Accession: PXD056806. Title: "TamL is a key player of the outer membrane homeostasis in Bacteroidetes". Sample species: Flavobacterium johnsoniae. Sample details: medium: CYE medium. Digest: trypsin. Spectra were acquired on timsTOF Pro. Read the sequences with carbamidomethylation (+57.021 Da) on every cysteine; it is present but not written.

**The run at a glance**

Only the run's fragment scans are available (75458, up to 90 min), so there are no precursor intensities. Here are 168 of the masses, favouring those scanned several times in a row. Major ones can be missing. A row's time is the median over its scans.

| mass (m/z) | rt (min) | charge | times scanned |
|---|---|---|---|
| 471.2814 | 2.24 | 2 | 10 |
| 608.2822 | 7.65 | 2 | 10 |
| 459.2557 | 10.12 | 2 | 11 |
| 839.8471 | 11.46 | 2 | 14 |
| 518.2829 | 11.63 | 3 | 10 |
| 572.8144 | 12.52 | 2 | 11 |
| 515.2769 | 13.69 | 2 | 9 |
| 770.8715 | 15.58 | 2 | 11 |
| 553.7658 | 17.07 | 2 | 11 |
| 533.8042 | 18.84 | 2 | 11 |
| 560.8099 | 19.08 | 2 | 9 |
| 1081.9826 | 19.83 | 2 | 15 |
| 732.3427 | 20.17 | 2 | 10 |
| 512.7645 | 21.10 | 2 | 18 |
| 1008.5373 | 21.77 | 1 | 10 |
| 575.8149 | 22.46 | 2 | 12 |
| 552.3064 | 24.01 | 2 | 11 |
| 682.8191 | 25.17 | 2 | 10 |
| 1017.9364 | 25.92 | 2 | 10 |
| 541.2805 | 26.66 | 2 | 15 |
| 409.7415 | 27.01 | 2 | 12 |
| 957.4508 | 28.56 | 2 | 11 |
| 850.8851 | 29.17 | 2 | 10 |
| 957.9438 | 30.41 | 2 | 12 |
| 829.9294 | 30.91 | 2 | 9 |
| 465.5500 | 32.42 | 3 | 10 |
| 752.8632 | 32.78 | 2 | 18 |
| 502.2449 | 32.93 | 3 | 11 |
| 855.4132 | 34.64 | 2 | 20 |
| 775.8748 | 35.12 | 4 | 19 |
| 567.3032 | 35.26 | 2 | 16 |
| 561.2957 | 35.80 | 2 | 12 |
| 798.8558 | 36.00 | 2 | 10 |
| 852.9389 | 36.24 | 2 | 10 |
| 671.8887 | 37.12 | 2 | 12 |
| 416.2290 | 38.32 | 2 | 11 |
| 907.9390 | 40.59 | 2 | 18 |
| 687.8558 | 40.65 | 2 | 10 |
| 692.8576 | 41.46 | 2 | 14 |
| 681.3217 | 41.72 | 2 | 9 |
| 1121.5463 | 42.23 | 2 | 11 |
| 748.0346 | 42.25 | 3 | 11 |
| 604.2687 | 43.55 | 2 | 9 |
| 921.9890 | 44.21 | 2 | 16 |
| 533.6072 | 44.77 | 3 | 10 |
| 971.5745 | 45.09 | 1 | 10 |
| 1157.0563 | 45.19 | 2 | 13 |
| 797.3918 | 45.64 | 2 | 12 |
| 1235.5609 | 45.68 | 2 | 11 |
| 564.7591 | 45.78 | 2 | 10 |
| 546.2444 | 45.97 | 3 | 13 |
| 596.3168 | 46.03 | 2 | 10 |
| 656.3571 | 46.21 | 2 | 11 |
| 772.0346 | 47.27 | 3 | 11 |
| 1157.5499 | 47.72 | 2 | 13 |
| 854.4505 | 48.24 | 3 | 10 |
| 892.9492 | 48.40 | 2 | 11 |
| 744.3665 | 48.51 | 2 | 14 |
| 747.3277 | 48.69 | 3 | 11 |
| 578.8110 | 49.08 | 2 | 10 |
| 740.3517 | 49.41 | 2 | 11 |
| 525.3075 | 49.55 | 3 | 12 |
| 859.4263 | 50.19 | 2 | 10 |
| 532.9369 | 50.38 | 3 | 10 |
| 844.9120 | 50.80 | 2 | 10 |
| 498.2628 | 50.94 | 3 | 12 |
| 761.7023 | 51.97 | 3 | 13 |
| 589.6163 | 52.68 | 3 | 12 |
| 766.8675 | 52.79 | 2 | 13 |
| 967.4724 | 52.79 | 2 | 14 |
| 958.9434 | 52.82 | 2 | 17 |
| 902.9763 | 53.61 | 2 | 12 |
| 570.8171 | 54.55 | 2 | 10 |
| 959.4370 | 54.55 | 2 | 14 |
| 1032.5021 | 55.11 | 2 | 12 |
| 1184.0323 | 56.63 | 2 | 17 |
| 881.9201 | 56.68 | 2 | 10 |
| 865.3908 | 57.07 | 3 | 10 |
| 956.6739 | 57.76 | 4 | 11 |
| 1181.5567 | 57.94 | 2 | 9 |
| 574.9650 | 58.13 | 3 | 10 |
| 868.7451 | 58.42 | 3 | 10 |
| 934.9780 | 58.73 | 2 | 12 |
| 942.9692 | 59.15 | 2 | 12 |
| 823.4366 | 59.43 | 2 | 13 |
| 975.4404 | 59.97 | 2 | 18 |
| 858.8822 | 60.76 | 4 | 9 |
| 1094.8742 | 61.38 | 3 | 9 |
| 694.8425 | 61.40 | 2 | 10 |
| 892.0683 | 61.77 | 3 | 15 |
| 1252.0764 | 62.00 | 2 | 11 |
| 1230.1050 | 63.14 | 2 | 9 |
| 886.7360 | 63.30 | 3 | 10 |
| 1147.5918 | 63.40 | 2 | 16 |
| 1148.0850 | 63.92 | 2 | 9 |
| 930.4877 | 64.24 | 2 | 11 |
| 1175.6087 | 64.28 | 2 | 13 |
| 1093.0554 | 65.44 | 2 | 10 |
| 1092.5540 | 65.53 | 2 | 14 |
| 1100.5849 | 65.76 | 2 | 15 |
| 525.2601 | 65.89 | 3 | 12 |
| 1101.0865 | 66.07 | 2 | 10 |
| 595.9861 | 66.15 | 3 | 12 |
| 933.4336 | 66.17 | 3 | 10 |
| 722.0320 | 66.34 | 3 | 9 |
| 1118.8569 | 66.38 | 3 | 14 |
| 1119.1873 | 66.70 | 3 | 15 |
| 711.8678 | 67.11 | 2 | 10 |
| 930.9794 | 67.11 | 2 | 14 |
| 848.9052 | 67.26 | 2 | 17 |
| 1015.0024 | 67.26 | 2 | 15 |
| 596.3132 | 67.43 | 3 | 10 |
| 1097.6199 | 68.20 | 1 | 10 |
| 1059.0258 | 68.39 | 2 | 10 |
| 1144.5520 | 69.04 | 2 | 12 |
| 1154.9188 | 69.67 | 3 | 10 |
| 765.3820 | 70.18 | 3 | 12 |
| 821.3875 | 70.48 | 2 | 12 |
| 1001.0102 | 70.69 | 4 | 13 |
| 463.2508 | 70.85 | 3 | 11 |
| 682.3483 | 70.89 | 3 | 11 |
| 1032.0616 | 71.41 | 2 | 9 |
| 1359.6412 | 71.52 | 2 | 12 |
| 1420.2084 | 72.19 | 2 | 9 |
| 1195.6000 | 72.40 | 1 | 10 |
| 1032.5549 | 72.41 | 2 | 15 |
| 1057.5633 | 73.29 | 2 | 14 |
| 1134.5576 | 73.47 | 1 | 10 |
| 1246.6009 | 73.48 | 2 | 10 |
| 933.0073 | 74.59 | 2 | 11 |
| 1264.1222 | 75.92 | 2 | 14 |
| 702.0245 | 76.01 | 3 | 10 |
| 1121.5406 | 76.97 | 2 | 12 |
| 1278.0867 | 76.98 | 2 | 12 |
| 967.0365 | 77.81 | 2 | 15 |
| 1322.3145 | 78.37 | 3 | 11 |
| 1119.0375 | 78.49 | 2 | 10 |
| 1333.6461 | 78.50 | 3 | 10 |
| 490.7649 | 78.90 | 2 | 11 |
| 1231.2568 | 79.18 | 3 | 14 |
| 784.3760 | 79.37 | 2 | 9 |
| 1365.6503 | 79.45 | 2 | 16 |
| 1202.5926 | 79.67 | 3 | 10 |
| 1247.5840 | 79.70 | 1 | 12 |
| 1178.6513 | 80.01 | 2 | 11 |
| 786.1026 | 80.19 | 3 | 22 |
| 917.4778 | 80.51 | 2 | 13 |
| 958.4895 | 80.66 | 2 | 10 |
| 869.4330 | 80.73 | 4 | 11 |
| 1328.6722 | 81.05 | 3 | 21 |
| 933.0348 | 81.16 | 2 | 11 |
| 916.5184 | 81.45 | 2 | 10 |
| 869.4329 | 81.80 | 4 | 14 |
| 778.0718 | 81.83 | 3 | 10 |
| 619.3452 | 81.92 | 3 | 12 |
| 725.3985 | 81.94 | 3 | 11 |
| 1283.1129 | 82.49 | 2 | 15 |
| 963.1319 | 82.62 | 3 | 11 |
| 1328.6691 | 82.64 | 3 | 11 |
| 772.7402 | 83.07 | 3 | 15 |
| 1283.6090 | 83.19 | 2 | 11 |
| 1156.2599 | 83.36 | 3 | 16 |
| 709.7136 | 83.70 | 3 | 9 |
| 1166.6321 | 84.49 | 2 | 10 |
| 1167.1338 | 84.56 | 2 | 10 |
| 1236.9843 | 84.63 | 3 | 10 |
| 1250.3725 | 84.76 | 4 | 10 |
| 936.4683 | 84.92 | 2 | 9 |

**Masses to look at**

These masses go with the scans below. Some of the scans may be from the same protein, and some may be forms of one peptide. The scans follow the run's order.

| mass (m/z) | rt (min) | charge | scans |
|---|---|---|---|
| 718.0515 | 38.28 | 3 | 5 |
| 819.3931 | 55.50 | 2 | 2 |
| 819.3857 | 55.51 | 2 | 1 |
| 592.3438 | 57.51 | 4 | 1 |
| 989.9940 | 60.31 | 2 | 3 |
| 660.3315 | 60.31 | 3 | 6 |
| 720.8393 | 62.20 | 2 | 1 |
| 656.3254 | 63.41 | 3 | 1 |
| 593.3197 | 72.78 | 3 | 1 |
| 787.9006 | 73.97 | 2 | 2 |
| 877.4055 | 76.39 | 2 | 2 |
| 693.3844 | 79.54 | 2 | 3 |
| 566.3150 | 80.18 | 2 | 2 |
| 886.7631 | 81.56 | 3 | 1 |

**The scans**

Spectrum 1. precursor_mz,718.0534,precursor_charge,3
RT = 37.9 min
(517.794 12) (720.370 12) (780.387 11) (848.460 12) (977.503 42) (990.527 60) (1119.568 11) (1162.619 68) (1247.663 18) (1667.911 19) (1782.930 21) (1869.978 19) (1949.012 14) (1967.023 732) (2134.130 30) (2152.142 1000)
Peak identities:
  780.387 y6
  990.527 y8
  1119.568 y9
  1162.619 b11
  1247.663 y10
  1667.911 y14
  1782.930 y15
  1869.978 y16
  1949.012 y17-H2O
  1967.023 y17
  2152.142 precursor
Potential peptides:
1. GKPSDAVLHKEPLNYENIK | 0.90
Protein: succinate dehydrogenase (SAMN05444388_109143, A0A1M5S6G5)

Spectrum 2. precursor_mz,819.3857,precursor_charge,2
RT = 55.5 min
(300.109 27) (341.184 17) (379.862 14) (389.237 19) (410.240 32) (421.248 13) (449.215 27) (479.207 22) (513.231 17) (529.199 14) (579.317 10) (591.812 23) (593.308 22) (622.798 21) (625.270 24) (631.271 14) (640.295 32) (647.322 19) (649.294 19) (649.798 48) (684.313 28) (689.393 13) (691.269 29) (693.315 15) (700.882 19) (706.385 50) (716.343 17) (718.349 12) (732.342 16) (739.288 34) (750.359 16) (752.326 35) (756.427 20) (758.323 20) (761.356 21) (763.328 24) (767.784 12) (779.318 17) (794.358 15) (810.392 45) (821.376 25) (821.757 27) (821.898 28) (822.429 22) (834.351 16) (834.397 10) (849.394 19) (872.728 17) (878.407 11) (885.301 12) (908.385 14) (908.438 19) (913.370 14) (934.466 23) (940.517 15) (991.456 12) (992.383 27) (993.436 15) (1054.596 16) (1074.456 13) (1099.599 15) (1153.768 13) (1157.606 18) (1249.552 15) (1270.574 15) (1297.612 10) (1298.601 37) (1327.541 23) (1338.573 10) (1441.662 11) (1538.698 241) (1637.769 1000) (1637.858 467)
Peak identities:
  341.184 b4
  389.237 y3
  640.295 y10-H2O++
  647.322 y5
  649.294 y10++
  684.313 y11-NH3++
  761.356 y6
  810.392 precursor-H2O++
  908.438 y7
  991.456 b9
  1249.552 b11
  1297.612 y10
  1441.662 y12
  1538.698 y13
  1637.769 precursor
Potential peptides:
1. VPGSPYEFNQ[Deamidated]ELEK | 0.85
Protein: succinate dehydrogenase (SAMN05444388_109143, A0A1M5S6G5)

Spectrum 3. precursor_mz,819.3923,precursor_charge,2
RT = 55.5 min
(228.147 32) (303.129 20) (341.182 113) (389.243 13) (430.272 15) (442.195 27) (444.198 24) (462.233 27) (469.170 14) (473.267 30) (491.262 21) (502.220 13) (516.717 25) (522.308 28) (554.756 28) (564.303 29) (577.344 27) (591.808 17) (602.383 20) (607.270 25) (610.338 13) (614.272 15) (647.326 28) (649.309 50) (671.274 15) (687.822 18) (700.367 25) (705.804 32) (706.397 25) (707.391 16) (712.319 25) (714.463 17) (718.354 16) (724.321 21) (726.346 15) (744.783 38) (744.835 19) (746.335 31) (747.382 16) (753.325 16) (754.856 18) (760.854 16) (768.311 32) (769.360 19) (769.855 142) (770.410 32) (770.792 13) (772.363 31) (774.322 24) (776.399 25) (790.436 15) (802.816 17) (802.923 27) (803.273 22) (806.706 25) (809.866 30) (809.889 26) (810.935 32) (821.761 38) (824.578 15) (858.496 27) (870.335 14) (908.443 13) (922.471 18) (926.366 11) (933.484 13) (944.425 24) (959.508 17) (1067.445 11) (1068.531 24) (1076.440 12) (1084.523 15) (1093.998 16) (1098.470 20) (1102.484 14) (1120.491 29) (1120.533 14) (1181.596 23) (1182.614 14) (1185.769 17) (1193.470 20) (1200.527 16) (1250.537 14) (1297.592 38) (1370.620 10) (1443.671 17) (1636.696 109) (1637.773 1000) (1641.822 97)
The same precursor as scan 2 and at about the same time. The peaks in common include scan 2's b4, y3, y5, y7, y10 and y10++.
Peak identities:
  341.182 b4
  389.243 y3
  647.326 y5
  649.309 y10++
  712.319 b7-H2O
  760.854 y13-H2O++
  769.855 y13++
  908.443 y7
  1102.484 b10-H2O
  1120.491 b10
  1200.527 y9
  1297.592 y10
  1637.773 precursor
Potential peptides:
1. VPGSPYEFNQ[Deamidated]ELEK | 0.90
Protein: succinate dehydrogenase (SAMN05444388_109143, A0A1M5S6G5)

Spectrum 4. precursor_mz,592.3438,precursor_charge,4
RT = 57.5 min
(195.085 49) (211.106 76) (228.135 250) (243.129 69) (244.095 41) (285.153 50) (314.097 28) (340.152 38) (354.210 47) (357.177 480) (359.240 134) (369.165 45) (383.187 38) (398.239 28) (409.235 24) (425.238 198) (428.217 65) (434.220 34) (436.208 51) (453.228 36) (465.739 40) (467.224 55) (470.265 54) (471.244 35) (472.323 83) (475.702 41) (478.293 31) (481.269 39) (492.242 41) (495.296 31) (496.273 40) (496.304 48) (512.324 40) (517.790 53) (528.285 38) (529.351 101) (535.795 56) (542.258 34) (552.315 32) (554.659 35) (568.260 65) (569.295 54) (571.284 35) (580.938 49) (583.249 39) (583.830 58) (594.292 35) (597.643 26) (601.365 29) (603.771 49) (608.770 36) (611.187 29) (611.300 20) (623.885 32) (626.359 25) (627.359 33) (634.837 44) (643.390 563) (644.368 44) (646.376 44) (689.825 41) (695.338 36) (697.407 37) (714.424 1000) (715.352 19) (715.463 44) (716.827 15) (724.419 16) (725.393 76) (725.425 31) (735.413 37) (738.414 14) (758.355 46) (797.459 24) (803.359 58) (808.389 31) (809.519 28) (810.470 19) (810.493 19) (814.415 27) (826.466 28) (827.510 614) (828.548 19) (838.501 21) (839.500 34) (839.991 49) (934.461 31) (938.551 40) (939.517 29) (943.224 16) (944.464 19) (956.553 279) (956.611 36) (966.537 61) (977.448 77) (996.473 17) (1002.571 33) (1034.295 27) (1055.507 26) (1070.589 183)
Peak identities: no assignments
Potential peptides: no peptide assigned
Part of the spectrum fits: LNEIANGLLAR (2+, m/z 592.34): b2 228.135, b3 357.177, y3 359.240, b4 470.265, y4 472.323, y6 643.390, y7 714.424, y8 827.510, y9 956.553, y10 1070.589

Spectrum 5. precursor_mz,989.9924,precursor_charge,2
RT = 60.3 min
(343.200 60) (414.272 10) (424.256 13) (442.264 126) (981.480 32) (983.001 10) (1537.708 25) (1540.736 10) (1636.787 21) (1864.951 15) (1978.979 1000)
Peak identities:
  343.200 b3
  414.272 a4
  424.256 b4-H2O
  442.264 b4
  981.480 precursor-NH3++
  1537.708 y13
  1636.787 y14
  1978.979 precursor
Potential peptides:
1. DVKVPGSPYEFNQELEK | 0.60
Protein: succinate dehydrogenase (SAMN05444388_109143, A0A1M5S6G5), if the peptide is right

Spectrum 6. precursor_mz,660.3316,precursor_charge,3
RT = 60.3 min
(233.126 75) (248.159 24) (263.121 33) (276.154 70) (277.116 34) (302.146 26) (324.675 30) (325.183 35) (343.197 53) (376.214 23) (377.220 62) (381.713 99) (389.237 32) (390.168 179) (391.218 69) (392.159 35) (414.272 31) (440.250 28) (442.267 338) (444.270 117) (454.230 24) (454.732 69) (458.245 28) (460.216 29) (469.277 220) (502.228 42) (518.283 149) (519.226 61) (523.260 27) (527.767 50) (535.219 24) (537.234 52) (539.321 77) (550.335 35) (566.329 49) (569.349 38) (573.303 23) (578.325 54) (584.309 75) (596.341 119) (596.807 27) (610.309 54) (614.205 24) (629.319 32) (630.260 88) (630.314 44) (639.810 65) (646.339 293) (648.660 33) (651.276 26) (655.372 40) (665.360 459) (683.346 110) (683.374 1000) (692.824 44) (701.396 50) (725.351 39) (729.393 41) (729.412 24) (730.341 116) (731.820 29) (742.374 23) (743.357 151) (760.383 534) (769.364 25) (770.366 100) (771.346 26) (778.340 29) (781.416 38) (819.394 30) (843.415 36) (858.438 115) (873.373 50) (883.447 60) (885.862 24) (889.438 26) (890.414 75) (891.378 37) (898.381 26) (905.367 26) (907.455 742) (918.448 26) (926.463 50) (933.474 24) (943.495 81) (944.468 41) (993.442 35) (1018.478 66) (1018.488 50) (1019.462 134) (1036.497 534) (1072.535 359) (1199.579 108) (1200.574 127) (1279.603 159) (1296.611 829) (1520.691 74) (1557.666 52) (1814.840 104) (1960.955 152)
Peak identities:
  276.154 y2
  325.183 b3-H2O
  343.197 b3
  381.713 b8-H2O++
  389.237 y3
  390.168 PYE internal
  414.272 a4
  442.267 b4
  454.230 y7++
  502.228 PGSPY internal
  518.283 y4
  527.767 b10-H2O++
  537.234 PYEF internal
  539.321 b5
  578.325 b6-H2O
  596.341 b6
  610.309 b11++
  629.319 y5-NH3
  639.810 y10-H2O++
  646.339 y5
  651.276 PYEFN internal
  665.360 b7-H2O
  683.374 b7
  742.374 y6-H2O
  743.357 y6-NH3
  760.383 y6
  769.364 y13++
  843.415 b15-H2O++
  889.438 y7-H2O
  907.455 y7
  926.463 b9-NH3
  943.495 b9
  1018.488 y8-H2O
  1019.462 y8-NH3
  1036.497 y8
  1072.535 b10
  1279.603 y10-NH3
  1296.611 y10
  1520.691 y13-NH3
  1814.840 b16-H2O
Potential peptides:
1. DVKVPGSPYEFNQELEK | 0.99
Protein: succinate dehydrogenase (SAMN05444388_109143, A0A1M5S6G5)

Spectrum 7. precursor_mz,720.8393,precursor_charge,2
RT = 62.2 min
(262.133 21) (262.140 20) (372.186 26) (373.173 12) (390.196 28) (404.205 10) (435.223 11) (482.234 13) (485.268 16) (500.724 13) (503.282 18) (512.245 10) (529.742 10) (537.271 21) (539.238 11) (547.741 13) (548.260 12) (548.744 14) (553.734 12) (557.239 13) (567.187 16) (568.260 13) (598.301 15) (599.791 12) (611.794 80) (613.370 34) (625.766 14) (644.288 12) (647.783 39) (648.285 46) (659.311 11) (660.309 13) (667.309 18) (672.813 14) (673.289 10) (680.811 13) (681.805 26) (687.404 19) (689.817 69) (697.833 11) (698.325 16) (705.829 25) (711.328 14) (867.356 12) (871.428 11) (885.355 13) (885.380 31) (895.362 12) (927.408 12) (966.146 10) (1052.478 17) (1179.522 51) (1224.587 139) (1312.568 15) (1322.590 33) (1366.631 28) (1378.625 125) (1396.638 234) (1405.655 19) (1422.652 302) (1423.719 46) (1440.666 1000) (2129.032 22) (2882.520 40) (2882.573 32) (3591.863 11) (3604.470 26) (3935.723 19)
Peak identities: no assignments
Potential peptides: no reliable match

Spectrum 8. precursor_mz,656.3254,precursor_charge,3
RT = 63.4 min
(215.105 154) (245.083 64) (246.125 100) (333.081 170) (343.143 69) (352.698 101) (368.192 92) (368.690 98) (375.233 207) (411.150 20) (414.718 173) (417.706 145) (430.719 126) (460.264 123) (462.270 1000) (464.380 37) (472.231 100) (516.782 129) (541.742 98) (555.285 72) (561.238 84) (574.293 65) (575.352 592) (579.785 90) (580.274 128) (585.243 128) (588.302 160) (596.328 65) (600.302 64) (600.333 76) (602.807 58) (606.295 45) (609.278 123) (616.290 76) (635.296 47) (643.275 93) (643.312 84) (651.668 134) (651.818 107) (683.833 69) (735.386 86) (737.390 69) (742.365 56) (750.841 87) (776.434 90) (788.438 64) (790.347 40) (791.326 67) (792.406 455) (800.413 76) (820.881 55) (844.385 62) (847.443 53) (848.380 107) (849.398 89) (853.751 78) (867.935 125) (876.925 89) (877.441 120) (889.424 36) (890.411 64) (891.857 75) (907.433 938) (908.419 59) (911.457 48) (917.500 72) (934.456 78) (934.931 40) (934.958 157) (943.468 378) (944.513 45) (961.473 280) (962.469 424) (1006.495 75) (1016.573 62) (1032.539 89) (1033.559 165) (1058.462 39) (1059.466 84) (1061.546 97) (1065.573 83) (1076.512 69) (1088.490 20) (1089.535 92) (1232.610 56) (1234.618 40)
Peak identities:
  215.105 b2
  368.192 y6++
  375.233 y3
  430.719 b7++
  462.270 y4
  472.231 b8-H2O++
  575.352 y5
  579.785 b10-NH3++
  735.386 y6
  792.406 y7
  867.935 y15-H2O++
  876.925 y15++
  889.424 y8-H2O
  890.411 y8-NH3
  907.433 y8
  934.456 y16++
  934.958 y16++ M+1
  943.468 b8-H2O
  961.473 b8
  1006.495 y9
  1089.535 y10-H2O
  1232.610 b11
Potential peptides:
1. VDINRFDTVDGCISSLR | 0.99
Protein: tRNA (guanosine(18)-2'-O)-methyltransferase (trmH, A0A1M6WMH3)

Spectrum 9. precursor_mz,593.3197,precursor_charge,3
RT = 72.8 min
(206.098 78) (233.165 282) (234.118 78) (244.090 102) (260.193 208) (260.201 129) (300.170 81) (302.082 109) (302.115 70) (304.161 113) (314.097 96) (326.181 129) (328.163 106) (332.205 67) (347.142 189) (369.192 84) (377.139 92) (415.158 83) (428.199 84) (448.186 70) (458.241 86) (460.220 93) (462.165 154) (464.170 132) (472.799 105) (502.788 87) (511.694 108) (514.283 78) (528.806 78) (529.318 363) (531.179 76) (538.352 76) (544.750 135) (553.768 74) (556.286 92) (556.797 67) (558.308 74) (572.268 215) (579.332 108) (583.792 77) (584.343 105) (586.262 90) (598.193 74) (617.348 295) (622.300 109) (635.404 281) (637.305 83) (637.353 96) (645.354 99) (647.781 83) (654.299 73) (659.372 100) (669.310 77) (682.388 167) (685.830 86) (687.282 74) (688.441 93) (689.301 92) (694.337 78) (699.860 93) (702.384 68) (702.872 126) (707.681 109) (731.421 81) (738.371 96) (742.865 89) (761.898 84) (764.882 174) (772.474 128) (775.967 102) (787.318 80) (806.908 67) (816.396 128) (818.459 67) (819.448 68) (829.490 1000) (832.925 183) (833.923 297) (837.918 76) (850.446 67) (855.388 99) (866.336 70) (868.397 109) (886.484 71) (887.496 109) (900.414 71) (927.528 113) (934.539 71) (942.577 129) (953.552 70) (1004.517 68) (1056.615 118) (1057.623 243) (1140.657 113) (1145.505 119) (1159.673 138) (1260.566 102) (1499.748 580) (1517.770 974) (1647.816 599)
Peak identities:
  233.165 a2
  260.201 y2
  460.220 MTNL internal
  462.165 NDMT internal
  528.806 y9++
  572.268 b10++
  579.332 y10++
  635.404 y5
  694.337 b12-H2O++
  702.384 y12++
  772.474 y6
  829.490 y7
  832.925 y14++
  942.577 y8
  1056.615 y9
  1140.657 y10-NH3
  1499.748 y13-H2O
  1517.770 y13
  1647.816 y14-NH3
Potential peptides:
1. LFNDMTNLGHVYIIK | 0.90
Protein: Cell shape-determining protein MreC (SAMN05444388_101485, A0A1M5GN29)

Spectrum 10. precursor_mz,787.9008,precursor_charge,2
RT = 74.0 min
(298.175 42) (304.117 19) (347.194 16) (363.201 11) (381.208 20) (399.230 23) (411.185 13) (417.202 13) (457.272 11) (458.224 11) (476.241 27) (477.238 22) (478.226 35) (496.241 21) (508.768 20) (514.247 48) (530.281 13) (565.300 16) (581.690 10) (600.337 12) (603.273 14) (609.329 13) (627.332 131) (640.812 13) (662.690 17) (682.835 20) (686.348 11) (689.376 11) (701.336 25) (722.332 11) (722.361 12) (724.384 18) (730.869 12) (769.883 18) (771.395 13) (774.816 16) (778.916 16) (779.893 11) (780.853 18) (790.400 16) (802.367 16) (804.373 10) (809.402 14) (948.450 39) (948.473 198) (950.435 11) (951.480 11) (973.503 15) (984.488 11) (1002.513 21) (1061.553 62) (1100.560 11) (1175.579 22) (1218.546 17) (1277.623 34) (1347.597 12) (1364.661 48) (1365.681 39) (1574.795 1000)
Peak identities:
  298.175 b3
  304.117 STD internal
  347.194 y3
  381.208 b4-H2O
  399.230 b4
  417.202 y7-H2O++
  458.224 y4-H2O
  476.241 y4
  496.241 b5-H2O
  514.247 b5
  609.329 b6-H2O
  627.332 b6
  682.835 y12++
  722.361 y6
  724.384 b7
  730.869 y13-NH3++
  948.473 y8
  1061.553 y9
  1277.623 y11
  1364.661 y12
  1574.795 precursor
Potential peptides:
1. PISTDLPEFVEAEK | 0.99
Protein: succinate dehydrogenase (SAMN05444388_109143, A0A1M5S6G5)

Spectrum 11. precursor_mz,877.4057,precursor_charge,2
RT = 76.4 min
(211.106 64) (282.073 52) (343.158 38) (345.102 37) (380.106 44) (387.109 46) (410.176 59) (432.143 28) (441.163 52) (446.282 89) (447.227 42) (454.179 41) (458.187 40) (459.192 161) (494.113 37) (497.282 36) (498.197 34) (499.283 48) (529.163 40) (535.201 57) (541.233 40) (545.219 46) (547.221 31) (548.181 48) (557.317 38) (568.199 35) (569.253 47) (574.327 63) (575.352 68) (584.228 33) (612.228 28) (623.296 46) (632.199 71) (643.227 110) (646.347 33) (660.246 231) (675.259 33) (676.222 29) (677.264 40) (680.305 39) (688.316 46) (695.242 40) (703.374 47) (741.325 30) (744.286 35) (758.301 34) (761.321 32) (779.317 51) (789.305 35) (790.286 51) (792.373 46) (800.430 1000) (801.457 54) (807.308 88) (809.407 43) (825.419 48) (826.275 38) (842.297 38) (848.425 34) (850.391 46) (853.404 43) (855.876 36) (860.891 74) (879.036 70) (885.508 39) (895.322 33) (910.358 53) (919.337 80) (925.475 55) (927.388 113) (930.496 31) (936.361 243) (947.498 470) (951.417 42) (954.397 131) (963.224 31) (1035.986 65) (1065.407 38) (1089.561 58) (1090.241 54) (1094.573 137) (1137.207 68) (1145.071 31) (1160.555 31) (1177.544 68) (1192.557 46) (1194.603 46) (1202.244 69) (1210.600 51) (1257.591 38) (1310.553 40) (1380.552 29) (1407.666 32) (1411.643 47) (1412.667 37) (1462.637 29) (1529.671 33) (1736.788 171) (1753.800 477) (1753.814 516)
Peak identities:
  211.106 b2-NH3
  343.158 b3
  345.102 NDD internal
  441.163 b4-NH3
  446.282 y3
  458.187 b4
  545.219 b5
  557.317 y4-NH3
  574.327 y4
  643.227 b6-NH3
  660.246 b6
  703.374 y5
  779.317 a7
  789.305 b7-H2O
  790.286 b7-NH3
  800.430 y6
  807.308 b7
  936.361 b8-H2O
  947.498 y7
  954.397 b8
  1094.573 y8
  1192.557 y9-NH3
  1411.643 y11
  1753.800 precursor
Potential peptides:
1. LNDDSDFFPEQWIK | 0.99
Protein: GDP-Fuc: alpha-L-fucosyltransferase-like protein Glycosyltransferase family 11 (Fjoh_0313, A5FN64)

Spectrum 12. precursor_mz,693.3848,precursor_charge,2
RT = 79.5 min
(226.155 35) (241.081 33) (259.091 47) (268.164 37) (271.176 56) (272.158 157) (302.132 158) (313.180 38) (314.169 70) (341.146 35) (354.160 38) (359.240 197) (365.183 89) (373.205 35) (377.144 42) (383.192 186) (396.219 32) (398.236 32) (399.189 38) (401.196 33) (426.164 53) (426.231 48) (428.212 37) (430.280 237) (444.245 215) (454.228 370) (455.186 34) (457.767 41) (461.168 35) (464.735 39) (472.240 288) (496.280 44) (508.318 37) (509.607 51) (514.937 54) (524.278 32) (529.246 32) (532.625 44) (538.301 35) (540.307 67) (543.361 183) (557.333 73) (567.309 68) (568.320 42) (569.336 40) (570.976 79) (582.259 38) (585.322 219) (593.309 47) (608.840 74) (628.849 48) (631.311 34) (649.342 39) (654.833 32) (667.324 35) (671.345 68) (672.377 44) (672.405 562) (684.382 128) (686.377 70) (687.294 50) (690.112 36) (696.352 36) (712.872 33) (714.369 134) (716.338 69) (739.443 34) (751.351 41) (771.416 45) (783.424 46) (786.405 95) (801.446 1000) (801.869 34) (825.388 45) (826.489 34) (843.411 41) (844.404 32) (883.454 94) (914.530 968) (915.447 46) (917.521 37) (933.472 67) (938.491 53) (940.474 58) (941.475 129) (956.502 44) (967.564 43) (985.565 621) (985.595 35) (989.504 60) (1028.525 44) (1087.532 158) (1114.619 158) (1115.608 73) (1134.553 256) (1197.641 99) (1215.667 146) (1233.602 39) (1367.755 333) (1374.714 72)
Peak identities:
  241.081 EE-H2O internal
  259.091 EE internal
  271.176 y2-NH3
  272.158 b3
  302.132 TEA internal
  314.169 EAI internal
  359.240 y3
  373.205 a4
  383.192 b4-H2O
  401.196 b4
  430.280 y4
  444.245 a5
  454.228 b5-H2O
  457.767 y8++
  472.240 b5
  543.361 y5
  557.333 a6
  567.309 b6-H2O
  585.322 b6
  672.405 y6
  684.382 precursor-H2O++
  696.352 b7-H2O
  714.369 b7
  783.424 y7-H2O
  801.446 y7
  825.388 b8-H2O
  843.411 b8
  914.530 y8
  938.491 b9-H2O
  956.502 b9
  967.564 y9-H2O
  985.565 y9
  1114.619 y10
  1197.641 y11-H2O
  1215.667 y11
Potential peptides:
1. GLTEAIEEIAALR | 0.99
Protein: succinate dehydrogenase (SAMN05444388_109143, A0A1M5S6G5)

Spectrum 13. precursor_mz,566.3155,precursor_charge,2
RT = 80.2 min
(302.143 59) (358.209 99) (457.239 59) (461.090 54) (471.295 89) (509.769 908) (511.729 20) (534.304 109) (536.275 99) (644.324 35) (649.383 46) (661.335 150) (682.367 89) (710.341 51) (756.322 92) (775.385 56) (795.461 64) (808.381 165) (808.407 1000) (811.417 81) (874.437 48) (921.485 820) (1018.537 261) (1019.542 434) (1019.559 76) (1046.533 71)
Peak identities:
  358.209 PLF internal
  457.239 y3
  471.295 b4
  509.769 y8++
  661.335 y5
  808.407 y6
  921.485 y7
  1018.537 y8
Potential peptides:
1. IPLFGFFYK | 0.99
Protein: 1-acyl-sn-glycerol-3-phosphate acyltransferase (Fjoh_0989, A5FLA3)

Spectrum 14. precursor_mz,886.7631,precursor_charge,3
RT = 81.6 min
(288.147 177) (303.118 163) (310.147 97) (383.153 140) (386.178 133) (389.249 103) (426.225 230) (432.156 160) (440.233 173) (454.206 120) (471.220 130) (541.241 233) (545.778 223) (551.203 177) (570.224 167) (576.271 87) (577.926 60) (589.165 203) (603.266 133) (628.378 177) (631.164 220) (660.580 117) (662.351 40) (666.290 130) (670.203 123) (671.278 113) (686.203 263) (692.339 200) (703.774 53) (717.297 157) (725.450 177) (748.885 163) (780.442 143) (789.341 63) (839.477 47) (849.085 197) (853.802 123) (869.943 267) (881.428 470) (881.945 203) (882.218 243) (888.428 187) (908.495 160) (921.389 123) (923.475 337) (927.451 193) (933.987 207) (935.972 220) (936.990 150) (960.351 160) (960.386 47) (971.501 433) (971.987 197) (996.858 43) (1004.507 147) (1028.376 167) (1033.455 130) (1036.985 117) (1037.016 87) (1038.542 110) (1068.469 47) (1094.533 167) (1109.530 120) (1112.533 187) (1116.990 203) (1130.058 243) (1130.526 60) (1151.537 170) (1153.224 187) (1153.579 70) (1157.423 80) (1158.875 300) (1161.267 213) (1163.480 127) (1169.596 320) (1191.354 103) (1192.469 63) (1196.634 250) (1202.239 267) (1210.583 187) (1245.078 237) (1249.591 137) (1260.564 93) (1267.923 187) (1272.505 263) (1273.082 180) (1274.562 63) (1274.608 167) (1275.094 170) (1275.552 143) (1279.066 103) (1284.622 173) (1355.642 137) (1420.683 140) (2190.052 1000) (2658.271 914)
Peak identities: no assignments
Potential peptides: unassigned

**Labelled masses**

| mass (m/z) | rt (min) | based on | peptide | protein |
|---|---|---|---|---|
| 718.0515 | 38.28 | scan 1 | GKPSDAVLHKEPLNYENIK | succinate dehydrogenase (A0A1M5S6G5) |
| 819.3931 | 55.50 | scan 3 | VPGSPYEFNQ[Deamidated]ELEK | succinate dehydrogenase (A0A1M5S6G5) |
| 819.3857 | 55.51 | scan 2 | VPGSPYEFNQ[Deamidated]ELEK | succinate dehydrogenase (A0A1M5S6G5) |
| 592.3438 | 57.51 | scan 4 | unlabelled | - |
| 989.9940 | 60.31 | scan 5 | DVKVPGSPYEFNQELEK (uncertain) | succinate dehydrogenase (A0A1M5S6G5), if the peptide is right |
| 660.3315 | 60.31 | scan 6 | DVKVPGSPYEFNQELEK | succinate dehydrogenase (A0A1M5S6G5) |
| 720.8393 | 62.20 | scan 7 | unlabelled | - |
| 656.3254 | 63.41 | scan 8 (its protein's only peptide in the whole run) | VDINRFDTVDGCISSLR | trmH (rests on one peptide) |
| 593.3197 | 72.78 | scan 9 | LFNDMTNLGHVYIIK | Cell shape-determining protein MreC (A0A1M5GN29) |
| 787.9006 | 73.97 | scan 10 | PISTDLPEFVEAEK | succinate dehydrogenase (A0A1M5S6G5) |
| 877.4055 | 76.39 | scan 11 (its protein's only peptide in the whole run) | LNDDSDFFPEQWIK | GDP-Fuc: alpha-L-fucosyltransferase-like protein Glycosyltransferase family 11 (A5FN64) (rests on one peptide) |
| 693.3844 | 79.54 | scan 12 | GLTEAIEEIAALR | succinate dehydrogenase (A0A1M5S6G5) |
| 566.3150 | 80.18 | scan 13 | IPLFGFFYK | 1-acyl-sn-glycerol-3-phosphate acyltransferase (A5FLA3) |
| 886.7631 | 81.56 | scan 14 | unlabelled | - |

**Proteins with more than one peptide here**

- Scans 1, 2, 3, 6, 10 and 12: 5 peptides of succinate dehydrogenase (SAMN05444388_109143, A0A1M5S6G5). These scans cover residues 496-509, 550-562, 568-584 and 641-659 of its 666 residues. Scan 5 may belong here too.